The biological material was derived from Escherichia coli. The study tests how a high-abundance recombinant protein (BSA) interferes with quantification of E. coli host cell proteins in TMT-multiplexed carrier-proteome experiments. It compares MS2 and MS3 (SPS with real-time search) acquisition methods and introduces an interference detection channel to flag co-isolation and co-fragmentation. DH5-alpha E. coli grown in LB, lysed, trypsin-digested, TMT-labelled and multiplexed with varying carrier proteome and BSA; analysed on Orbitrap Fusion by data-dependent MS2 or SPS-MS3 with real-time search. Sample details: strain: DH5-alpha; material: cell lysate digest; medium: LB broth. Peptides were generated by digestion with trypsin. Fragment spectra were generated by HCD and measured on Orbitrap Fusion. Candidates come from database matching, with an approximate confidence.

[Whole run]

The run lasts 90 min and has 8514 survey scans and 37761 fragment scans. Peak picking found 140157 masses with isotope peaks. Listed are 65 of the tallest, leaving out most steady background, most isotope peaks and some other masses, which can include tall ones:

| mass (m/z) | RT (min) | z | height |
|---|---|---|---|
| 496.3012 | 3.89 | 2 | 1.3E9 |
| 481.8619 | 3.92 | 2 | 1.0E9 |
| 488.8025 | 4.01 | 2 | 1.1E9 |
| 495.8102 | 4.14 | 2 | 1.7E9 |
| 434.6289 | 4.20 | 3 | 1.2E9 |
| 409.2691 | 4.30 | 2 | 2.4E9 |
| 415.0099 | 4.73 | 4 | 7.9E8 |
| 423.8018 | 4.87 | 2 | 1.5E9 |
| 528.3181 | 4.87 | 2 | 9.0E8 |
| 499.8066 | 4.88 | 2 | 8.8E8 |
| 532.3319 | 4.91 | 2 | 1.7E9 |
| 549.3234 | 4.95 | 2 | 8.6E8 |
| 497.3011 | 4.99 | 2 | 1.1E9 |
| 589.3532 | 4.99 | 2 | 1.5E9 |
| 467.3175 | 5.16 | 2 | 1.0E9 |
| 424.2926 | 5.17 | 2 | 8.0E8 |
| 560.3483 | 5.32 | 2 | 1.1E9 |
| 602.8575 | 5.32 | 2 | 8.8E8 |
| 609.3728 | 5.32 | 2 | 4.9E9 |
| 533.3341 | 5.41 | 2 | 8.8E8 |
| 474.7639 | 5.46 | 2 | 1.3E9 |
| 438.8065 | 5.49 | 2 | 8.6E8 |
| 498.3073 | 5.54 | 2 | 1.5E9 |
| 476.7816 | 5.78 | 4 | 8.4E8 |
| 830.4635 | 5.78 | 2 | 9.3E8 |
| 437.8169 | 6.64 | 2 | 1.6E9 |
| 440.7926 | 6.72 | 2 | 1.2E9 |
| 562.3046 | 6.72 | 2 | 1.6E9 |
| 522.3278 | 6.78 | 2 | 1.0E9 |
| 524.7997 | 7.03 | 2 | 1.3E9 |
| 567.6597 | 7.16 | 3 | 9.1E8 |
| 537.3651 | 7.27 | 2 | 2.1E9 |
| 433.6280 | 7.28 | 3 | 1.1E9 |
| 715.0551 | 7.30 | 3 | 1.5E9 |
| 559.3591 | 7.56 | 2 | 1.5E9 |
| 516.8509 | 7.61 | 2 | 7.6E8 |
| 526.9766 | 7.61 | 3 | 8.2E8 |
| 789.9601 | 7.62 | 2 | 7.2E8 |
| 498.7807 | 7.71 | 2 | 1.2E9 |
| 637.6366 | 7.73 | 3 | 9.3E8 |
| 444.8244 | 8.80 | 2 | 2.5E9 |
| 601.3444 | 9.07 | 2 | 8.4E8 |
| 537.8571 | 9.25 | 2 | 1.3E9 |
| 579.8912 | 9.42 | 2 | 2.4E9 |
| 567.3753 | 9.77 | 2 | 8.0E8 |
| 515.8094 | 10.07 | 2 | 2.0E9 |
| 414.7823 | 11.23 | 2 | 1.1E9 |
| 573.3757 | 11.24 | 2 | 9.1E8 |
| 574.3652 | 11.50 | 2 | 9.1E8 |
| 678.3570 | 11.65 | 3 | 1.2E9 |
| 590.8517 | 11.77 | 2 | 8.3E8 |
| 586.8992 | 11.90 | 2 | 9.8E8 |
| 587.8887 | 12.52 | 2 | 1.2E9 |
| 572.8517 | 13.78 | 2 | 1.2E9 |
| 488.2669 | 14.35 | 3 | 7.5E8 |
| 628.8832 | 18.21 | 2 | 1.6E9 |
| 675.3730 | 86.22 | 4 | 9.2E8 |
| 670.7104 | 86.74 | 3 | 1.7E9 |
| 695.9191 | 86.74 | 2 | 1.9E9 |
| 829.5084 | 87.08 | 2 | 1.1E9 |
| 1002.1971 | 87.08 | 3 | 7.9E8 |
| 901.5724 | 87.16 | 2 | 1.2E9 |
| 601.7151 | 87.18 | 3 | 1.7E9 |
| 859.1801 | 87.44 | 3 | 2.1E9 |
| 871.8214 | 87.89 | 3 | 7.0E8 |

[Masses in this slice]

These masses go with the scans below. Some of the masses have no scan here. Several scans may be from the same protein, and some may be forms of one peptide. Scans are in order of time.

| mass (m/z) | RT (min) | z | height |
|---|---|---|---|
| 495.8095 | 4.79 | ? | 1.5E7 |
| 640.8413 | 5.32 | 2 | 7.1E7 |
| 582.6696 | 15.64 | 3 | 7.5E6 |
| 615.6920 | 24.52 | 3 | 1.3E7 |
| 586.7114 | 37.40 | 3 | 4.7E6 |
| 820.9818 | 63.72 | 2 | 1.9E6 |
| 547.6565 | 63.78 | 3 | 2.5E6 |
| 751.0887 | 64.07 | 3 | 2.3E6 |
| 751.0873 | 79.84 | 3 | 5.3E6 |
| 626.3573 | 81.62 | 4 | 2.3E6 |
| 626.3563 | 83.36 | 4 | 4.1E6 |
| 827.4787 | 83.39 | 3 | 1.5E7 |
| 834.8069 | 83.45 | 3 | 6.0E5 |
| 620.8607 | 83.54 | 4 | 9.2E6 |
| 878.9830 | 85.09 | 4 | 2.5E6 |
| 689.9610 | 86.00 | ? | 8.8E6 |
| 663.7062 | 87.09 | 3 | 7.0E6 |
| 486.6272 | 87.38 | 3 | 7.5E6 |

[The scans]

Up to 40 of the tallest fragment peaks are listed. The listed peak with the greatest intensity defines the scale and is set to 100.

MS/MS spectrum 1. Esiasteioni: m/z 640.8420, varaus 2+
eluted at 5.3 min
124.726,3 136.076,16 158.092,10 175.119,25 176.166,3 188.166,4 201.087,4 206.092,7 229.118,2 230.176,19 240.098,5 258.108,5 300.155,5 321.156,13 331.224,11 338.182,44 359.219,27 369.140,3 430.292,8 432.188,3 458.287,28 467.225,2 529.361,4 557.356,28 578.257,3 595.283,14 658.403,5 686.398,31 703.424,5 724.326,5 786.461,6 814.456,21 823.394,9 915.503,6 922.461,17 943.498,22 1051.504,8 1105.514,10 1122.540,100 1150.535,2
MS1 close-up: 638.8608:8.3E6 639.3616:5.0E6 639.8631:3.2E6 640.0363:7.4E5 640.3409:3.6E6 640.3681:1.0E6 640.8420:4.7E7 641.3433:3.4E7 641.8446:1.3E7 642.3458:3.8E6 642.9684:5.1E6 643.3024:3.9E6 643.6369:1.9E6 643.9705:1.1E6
Ions assigned: 136.076 is imm Y | 158.092 is y1-NH3 | 175.119 is y1 | 229.118 is int. VE | 240.098 is int. EQ-H2O | 258.108 is int. EQ | 321.156 is y2-NH3 | 338.182 is y2 | 467.225 is y3 | 557.356 is b3 | 578.257 is y4-NH3 | 595.283 is y4 | 686.398 is b4 | 724.326 is y5 | 814.456 is b5 | 823.394 is y6 | 915.503 is a6 | 922.461 is y7 | 943.498 is b6
Likeliest peptide: [TMT6plex]-EVVEQEYR (confidence 0.99)
Source protein: Glucose-6-phosphate isomerase (pgi, P0A6T2)

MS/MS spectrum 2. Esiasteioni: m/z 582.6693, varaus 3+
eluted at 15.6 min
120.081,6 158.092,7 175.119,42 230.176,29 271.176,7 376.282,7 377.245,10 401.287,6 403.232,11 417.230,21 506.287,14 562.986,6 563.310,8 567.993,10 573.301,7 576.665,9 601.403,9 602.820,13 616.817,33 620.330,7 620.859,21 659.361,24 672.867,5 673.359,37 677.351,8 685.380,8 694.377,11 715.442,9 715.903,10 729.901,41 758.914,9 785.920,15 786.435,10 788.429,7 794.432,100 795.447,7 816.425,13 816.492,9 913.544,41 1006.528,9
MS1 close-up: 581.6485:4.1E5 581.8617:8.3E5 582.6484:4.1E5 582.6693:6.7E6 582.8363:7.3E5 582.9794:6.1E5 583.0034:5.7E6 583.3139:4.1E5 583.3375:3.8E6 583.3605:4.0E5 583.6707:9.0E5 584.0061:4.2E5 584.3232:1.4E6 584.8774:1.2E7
Ions assigned: 120.081 is imm F | 158.092 is y1-NH3 | 175.119 is y1 | 271.176 is y2-NH3 | 377.245 is b1 | 401.287 is y3 | 417.230 is b5++ | 506.287 is b2 | 563.310 is b3 | 573.301 is b8++ | 576.665 is precursor-H2O+++ | 601.403 is y5 | 616.817 is b9++ | 620.859 is y11++ | 673.359 is b10++ | 677.351 is b4 | 685.380 is y12++ | 715.442 is y6 | 729.901 is b11++ | 786.435 is b12++ | 816.425 is b5-NH3 | 816.492 is y7 | 913.544 is y8
Likeliest peptide: [TMT6plex]-FEGNRPTNSILLR (confidence 0.99)
Source protein: Glucose-6-phosphate isomerase (pgi, P0A6T2)

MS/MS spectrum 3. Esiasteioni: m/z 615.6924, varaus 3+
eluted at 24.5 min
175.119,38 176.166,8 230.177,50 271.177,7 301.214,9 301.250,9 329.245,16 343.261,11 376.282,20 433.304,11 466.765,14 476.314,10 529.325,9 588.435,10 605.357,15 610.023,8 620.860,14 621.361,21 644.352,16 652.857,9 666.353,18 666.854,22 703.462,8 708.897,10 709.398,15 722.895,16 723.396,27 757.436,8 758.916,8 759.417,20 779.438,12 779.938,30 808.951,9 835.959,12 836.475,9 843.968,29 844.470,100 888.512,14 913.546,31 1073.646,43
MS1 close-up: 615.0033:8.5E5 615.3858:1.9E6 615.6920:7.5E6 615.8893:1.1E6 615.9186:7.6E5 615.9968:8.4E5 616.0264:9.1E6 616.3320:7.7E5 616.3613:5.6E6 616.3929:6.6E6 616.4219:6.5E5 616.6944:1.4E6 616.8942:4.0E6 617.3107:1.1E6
Relative to scan 2, this peptide measures about 99.07 Da heavier. Recurring here: scan 2's y1, y8 and y11++. Shifted by that mass, divided by the ion's charge: scan 2's b1 to 476.314 (b2 here), b2 to 605.357 (b3 here), b5++ to 466.765 (b6++ here), b9++ to 666.353 (b10++ here), b10++ to 722.895 (b11++ here).
Ions assigned: 175.119 is y1 | 271.177 is y2-NH3 | 301.250 is a1 | 329.245 is b1 | 466.765 is b6++ | 476.314 is b2 | 605.357 is b3 | 610.023 is precursor-NH3+++ | 620.860 is y11++ | 621.361 is y11++ isotope | 644.352 is b4-H2O | 666.353 is b10++ | 666.854 is b10++ isotope | 722.895 is b11++ | 723.396 is b11++ isotope | 758.916 is y13++ | 779.438 is b12++ | 835.959 is b13++ | 913.546 is y8
Likeliest peptide: [TMT6plex]-VFEGNRPTNSILLR (confidence 0.99)
Source protein: Glucose-6-phosphate isomerase (pgi, P0A6T2)

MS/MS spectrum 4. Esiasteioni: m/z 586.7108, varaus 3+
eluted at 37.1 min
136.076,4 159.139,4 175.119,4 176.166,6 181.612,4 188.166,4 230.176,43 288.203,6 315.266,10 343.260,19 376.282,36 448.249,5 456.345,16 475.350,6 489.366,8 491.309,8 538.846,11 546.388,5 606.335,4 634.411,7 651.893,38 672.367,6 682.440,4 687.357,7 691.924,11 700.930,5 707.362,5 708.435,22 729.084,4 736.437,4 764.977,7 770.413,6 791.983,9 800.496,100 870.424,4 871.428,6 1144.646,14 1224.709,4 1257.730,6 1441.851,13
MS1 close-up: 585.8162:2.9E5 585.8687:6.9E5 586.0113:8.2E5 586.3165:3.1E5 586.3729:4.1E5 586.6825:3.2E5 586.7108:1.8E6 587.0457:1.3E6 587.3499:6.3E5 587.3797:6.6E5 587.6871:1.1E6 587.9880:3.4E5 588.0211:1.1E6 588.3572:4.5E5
Ions assigned: 315.266 is a1 | 343.260 is b1 | 376.282 is y1 | 456.345 is b2 | 491.309 is y2 | 538.846 is y5++ | 606.335 is y3 | 634.411 is b7++ | 651.893 is y7++ | 682.440 is b4 | 691.924 is b8++ | 708.435 is y8++
Likeliest peptide: [TMT6plex]-ILPELK[TMT6plex]DDK[TMT6plex] (confidence 0.99)
Source protein: Glucose-6-phosphate isomerase (pgi, P0A6T2)

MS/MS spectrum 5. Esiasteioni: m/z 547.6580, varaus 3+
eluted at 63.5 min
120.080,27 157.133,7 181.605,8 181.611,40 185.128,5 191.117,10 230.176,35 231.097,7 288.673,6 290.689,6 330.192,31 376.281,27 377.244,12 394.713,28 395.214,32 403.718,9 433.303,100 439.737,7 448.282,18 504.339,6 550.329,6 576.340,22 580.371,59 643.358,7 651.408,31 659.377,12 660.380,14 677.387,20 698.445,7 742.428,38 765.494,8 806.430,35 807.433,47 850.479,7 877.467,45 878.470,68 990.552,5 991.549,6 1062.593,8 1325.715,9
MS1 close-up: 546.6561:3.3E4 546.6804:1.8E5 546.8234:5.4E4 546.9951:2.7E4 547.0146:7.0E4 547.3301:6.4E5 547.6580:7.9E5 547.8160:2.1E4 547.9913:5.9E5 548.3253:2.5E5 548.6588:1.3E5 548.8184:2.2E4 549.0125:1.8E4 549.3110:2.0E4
Ions assigned: 120.080 is imm F | 290.689 is y3++ | 376.281 is y1 | 377.244 is b1 | 433.303 is y2 | 448.282 is b2 | 576.340 is b3 | 580.371 is y3 | 651.408 is y4 | 659.377 is b4-H2O | 677.387 is b4 | 806.430 is b5 | 877.467 is b6 | 990.552 is b7 | 991.549 is b7 isotope
Likeliest peptide: [TMT6plex]-FAQTEALAFGK[TMT6plex] (confidence 0.99)
Source protein: Glucose-6-phosphate isomerase (pgi, P0A6T2)

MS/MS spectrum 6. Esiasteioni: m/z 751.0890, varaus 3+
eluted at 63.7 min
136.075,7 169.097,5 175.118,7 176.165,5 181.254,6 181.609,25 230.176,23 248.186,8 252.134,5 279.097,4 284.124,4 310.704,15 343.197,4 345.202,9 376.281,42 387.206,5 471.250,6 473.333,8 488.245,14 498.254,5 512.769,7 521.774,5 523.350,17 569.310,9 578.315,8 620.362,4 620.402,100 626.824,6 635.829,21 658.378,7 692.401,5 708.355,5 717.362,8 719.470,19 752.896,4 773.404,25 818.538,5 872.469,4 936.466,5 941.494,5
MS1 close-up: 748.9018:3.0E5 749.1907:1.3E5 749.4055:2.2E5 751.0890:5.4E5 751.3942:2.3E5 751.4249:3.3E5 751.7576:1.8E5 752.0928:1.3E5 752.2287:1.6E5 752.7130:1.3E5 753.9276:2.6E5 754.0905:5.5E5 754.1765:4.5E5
Ions assigned: 136.075 is imm Y | 169.097 is int. PA | 279.097 is int. DY | 284.124 is int. DPA | 310.704 is y3++ | 376.281 is y1 | 387.206 is b5++ | 471.250 is b7++ | 512.769 is b8-H2O++ | 521.774 is b8++ | 523.350 is y2 | 569.310 is b9-H2O++ | 578.315 is b9++ | 620.402 is y3 | 626.824 is b10-H2O++ | 635.829 is b10++ | 658.378 is b4 | 708.355 is b11-H2O++ | 717.362 is b11++ | 719.470 is y4 | 773.404 is b5 | 818.538 is y5 | 941.494 is b7
Likeliest peptide: DQGK[TMT6plex]DPATLDYVVPFK[TMT6plex] (confidence 0.99)
Source protein: Glucose-6-phosphate isomerase (pgi, P0A6T2)

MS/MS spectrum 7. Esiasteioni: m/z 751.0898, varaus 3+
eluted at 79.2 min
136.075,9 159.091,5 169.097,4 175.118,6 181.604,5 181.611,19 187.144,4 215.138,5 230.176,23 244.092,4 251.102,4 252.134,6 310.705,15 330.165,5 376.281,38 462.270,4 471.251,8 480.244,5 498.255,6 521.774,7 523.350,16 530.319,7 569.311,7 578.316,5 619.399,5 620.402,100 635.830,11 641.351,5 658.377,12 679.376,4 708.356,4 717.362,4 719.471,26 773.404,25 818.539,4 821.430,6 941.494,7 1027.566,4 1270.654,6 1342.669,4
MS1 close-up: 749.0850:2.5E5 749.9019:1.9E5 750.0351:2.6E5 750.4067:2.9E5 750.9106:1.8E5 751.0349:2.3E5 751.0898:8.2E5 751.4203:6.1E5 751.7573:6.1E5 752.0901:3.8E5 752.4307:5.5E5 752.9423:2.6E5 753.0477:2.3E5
The same precursor as scan 6, but 16 min later. Recurring here: that scan's b10++, b11++, y1, y2, y3, y3++, y4 and y5.
Ions assigned: 136.075 is imm Y | 169.097 is int. PA | 187.144 is int. TL-CO | 215.138 is int. TL | 244.092 is b2 | 310.705 is y3++ | 330.165 is int. TLD | 376.281 is y1 | 471.251 is b7++ | 521.774 is b8++ | 523.350 is y2 | 530.319 is int. GK[TMT6plex]D | 569.311 is b9-H2O++ | 578.316 is b9++ | 620.402 is y3 | 635.830 is b10++ | 641.351 is b4-NH3 | 658.377 is b4 | 708.356 is b11-H2O++ | 717.362 is b11++ | 719.471 is y4 | 773.404 is b5 | 818.539 is y5 | 941.494 is b7 | 1270.654 is b10
Likeliest peptide: DQGK[TMT6plex]DPATLDYVVPFK[TMT6plex] (confidence 0.99)
Source protein: Glucose-6-phosphate isomerase (pgi, P0A6T2)

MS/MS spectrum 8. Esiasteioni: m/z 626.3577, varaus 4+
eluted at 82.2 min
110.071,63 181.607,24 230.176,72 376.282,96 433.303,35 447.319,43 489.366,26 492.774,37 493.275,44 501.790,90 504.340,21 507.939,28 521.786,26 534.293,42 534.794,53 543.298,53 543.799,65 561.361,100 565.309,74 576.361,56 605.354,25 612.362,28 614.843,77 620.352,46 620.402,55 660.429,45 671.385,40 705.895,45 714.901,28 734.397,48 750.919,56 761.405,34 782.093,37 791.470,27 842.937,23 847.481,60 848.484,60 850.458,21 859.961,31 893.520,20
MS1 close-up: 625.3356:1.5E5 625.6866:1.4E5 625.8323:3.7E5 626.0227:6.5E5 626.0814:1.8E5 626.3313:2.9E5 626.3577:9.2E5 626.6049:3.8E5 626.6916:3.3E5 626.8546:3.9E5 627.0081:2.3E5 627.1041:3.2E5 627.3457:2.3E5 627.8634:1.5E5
Ions assigned: 376.282 is y1 | 493.275 is b5-NH3++ | 501.790 is b5++ | 620.402 is y3 | 750.919 is y11++ | 761.405 is b10++ | 842.937 is b11++
Likeliest peptide: [TMT6plex]-DQGK[TMT6plex]DPATLDYVVPFK[TMT6plex] with a sodium ion in place of a proton (+21.982 Da); the site is not settled (confidence 0.40)
Source protein: Glucose-6-phosphate isomerase (pgi, P0A6T2), if the peptide is right

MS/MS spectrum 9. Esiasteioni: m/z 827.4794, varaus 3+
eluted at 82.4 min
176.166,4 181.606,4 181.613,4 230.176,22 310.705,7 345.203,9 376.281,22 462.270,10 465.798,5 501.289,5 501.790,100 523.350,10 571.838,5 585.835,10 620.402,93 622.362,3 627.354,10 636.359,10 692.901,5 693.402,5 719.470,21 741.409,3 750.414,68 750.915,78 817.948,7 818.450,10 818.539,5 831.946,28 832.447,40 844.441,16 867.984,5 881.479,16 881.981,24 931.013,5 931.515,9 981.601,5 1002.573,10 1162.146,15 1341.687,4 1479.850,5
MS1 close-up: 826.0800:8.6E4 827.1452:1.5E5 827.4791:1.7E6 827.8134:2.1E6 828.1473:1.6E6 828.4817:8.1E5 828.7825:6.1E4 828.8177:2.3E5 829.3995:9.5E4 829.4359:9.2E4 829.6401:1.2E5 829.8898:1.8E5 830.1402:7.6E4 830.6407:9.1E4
Against scan 7, the neutral mass is about 229.17 Da heavier. Shared peaks include scan 7's y1, y2, y3, y3++, y4 and y5. Moved by the same mass, divided by the ion's charge: scan 7's b5 to 1002.573, b7++ to 585.835, b8++ to 636.359, b9++ to 692.901, b10++ to 750.414.
Ions assigned: 310.705 is y3++ | 345.203 is b1 | 376.281 is y1 | 501.790 is b5++ | 523.350 is y2 | 585.835 is b7++ | 620.402 is y3 | 627.354 is b8-H2O++ | 636.359 is b8++ | 692.901 is b9++ | 693.402 is b9++ isotope | 719.470 is y4 | 741.409 is b10-H2O++ | 750.414 is b10++ | 750.915 is b10++ isotope | 818.539 is y5 | 831.946 is b11++ | 832.447 is b11++ isotope | 881.479 is b12++ | 881.981 is b12++ isotope | 931.013 is b13++ | 931.515 is b13++ isotope | 981.601 is y6 | 1002.573 is b5
Likeliest peptide: [TMT6plex]-DQGK[TMT6plex]DPATLDYVVPFK[TMT6plex] (confidence 0.99)
Source protein: Glucose-6-phosphate isomerase (pgi, P0A6T2)

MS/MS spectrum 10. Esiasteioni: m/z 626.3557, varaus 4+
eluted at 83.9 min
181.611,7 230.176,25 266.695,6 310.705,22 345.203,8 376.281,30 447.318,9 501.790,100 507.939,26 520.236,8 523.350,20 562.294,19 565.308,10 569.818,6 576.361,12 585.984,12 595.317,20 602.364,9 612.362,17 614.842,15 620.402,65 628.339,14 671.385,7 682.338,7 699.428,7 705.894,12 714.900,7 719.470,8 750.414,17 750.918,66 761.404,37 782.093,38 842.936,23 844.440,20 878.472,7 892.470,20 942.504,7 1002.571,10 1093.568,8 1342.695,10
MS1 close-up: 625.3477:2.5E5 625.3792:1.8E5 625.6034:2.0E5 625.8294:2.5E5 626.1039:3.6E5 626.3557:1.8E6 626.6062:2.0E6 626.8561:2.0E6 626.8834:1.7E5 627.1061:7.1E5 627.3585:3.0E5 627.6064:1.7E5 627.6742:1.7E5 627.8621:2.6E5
Compared with scan 9, the neutral mass is about 21.98 Da heavier. Shared peaks include that scan's b1, b5, b5++, y1, y2, y3, y3++ and y4. Moved by the same mass, divided by the ion's charge: scan 9's b10++ to 761.404, b11++ to 842.936, b12++ to 892.470.
Ions assigned: 310.705 is y3++ | 345.203 is b1 | 376.281 is y1 | 501.790 is b5++ | 523.350 is y2 | 620.402 is y3 | 719.470 is y4 | 750.918 is y11++ | 761.404 is b10++ | 842.936 is b11++ | 892.470 is b12++ | 1002.571 is b5
Likeliest peptide: [TMT6plex]-DQGK[TMT6plex]DPATLDYVVPFK[TMT6plex] with a sodium ion in place of a proton (+21.982 Da); the site is not settled (confidence 0.90)
Source protein: Glucose-6-phosphate isomerase (pgi, P0A6T2)

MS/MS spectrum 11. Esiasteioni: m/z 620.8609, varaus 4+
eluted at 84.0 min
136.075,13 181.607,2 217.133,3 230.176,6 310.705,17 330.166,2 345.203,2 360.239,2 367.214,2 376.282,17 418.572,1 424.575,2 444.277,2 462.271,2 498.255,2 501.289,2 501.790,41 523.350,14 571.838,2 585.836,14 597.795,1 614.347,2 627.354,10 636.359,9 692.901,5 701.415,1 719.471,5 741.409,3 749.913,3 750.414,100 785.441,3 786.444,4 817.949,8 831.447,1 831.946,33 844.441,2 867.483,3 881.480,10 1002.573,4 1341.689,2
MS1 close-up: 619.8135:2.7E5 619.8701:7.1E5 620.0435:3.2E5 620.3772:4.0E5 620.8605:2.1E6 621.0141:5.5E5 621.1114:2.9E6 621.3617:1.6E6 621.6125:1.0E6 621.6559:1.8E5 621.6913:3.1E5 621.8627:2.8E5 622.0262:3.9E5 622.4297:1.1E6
The same neutral mass as scan 9, at another charge, but 2 min later. Recurring here: that scan's b9++, b10++, b11++, b12++, y1, y2, y3++ and y4.
Ions assigned: 136.075 is imm Y | 310.705 is y3++ | 345.203 is b1 | 360.239 is y4++ | 376.282 is y1 | 444.277 is b4++ | 501.790 is b5++ | 523.350 is y2 | 585.836 is b7++ | 627.354 is b8-H2O++ | 636.359 is b8++ | 692.901 is b9++ | 719.471 is y4 | 741.409 is b10-H2O++ | 750.414 is b10++ | 831.946 is b11++ | 881.480 is b12++ | 1002.573 is b5
Likeliest peptide: [TMT6plex]-DQGK[TMT6plex]DPATLDYVVPFK[TMT6plex] (confidence 0.99)
Source protein: Glucose-6-phosphate isomerase (pgi, P0A6T2)

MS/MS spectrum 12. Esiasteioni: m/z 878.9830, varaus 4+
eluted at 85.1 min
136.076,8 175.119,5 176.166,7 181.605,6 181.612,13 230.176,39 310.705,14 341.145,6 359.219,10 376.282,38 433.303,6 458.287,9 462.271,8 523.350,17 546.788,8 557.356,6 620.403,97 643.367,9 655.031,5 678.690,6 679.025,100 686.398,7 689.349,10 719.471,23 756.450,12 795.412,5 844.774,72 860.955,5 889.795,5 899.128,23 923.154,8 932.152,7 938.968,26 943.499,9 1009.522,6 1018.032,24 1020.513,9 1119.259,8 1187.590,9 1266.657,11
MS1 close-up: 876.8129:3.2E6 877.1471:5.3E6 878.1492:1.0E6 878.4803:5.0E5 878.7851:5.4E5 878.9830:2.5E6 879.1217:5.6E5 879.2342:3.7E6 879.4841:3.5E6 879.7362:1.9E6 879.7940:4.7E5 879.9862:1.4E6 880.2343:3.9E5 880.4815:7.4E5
Against scan 9, the neutral mass is about 1032.49 Da heavier. Shared peaks include that scan's y1, y2, y3, y3++ and y4. Shifted by that mass, divided by the ion's charge: that scan's b5++ to 1018.032 (b13++ here), b10++ to 1266.657 (b18++ here).
Ions assigned: 136.076 is imm Y | 310.705 is y3++ | 359.219 is b1 | 376.282 is y1 | 458.287 is b2 | 523.350 is y2 | 557.356 is b3 | 620.403 is y3 | 679.025 is b13+++ | 686.398 is b4 | 689.349 is b9++ | 719.471 is y4 | 844.774 is b18+++ | 899.128 is b19+++ | 932.152 is b20+++ | 943.499 is b6 | 1009.522 is b13-NH3++ | 1018.032 is b13++ | 1266.657 is b18++
Likeliest peptide: [TMT6plex]-EVVEQEYRDQGK[TMT6plex]DPATLDYVVPFK[TMT6plex] (confidence 0.99)
Source protein: Glucose-6-phosphate isomerase (pgi, P0A6T2)

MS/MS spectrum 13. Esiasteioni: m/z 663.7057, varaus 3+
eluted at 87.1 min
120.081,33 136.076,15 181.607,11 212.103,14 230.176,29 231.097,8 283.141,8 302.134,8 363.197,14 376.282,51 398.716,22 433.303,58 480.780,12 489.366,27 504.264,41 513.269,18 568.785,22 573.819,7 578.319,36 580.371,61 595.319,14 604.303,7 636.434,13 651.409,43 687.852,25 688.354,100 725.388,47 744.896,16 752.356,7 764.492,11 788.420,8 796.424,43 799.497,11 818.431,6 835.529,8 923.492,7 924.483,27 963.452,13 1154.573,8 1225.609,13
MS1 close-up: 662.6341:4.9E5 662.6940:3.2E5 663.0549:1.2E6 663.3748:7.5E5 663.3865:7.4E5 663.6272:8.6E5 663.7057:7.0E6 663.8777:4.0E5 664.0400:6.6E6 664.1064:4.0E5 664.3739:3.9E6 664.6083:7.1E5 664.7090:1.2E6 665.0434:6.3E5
Against scan 5, the neutral mass is about 348.14 Da heavier. Recurring here: that scan's y1, y2, y3 and y4. Moved by the same mass: scan 5's b1 to 725.388 (b4 here), b2 to 796.424 (b5 here), b3 to 924.483 (b6 here), b5 to 1154.573 (b8 here), b6 to 1225.609 (b9 here).
Ions assigned: 120.081 is imm F | 231.097 is int. TE | 302.134 is int. TEA | 376.282 is y1 | 433.303 is y2 | 578.319 is b3 | 580.371 is y3 | 651.409 is y4 | 725.388 is b4 | 764.492 is y5 | 796.424 is b5 | 835.529 is y6 | 924.483 is b6 | 1154.573 is b8 | 1225.609 is b9
Likeliest peptide: [TMT6plex]-SNFFAQTEALAFGK[TMT6plex] (confidence 0.99)
Source protein: Glucose-6-phosphate isomerase (pgi, P0A6T2)

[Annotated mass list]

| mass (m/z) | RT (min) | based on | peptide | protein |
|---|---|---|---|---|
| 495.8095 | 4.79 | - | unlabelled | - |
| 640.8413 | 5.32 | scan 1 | [TMT6plex]-EVVEQEYR | pgi |
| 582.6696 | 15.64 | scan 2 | [TMT6plex]-FEGNRPTNSILLR | pgi |
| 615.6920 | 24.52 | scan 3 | [TMT6plex]-VFEGNRPTNSILLR | pgi |
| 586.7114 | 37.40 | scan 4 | [TMT6plex]-ILPELK[TMT6plex]DDK[TMT6plex] | pgi |
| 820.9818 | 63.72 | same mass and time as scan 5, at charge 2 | [TMT6plex]-FAQTEALAFGK[TMT6plex] | pgi |
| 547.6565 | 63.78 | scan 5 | [TMT6plex]-FAQTEALAFGK[TMT6plex] | pgi |
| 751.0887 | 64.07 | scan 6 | DQGK[TMT6plex]DPATLDYVVPFK[TMT6plex] | pgi |
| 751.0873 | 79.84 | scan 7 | DQGK[TMT6plex]DPATLDYVVPFK[TMT6plex] | pgi |
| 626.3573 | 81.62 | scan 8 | [TMT6plex]-DQGK[TMT6plex]DPATLDYVVPFK[TMT6plex] plus a sodium ion in place of a proton (+21.982 Da), site not determined (only a guess) | pgi, if the peptide is right |
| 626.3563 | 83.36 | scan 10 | [TMT6plex]-DQGK[TMT6plex]DPATLDYVVPFK[TMT6plex] and a sodium ion in place of a proton (+21.982 Da), position not fixed by the fragments | pgi |
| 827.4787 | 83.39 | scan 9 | [TMT6plex]-DQGK[TMT6plex]DPATLDYVVPFK[TMT6plex] | pgi |
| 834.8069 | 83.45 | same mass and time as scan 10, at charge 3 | [TMT6plex]-DQGK[TMT6plex]DPATLDYVVPFK[TMT6plex] with a sodium ion in place of a proton (+21.982 Da) (unlocalised) | pgi |
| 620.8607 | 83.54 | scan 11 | [TMT6plex]-DQGK[TMT6plex]DPATLDYVVPFK[TMT6plex] | pgi |
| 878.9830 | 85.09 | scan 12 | [TMT6plex]-EVVEQEYRDQGK[TMT6plex]DPATLDYVVPFK[TMT6plex] | pgi |
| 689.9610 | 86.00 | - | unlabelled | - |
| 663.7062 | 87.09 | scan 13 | [TMT6plex]-SNFFAQTEALAFGK[TMT6plex] | pgi |
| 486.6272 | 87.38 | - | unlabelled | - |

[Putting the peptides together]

- Scans 1, 2, 3, 4, 5, 6, 7, 9, 10, 11, 12 and 13: 8 peptides of Glucose-6-phosphate isomerase (pgi, P0A6T2). These scans cover residues 422-435, 438-475 and 520-528 of its 549 residues. Scan 8 may belong here too.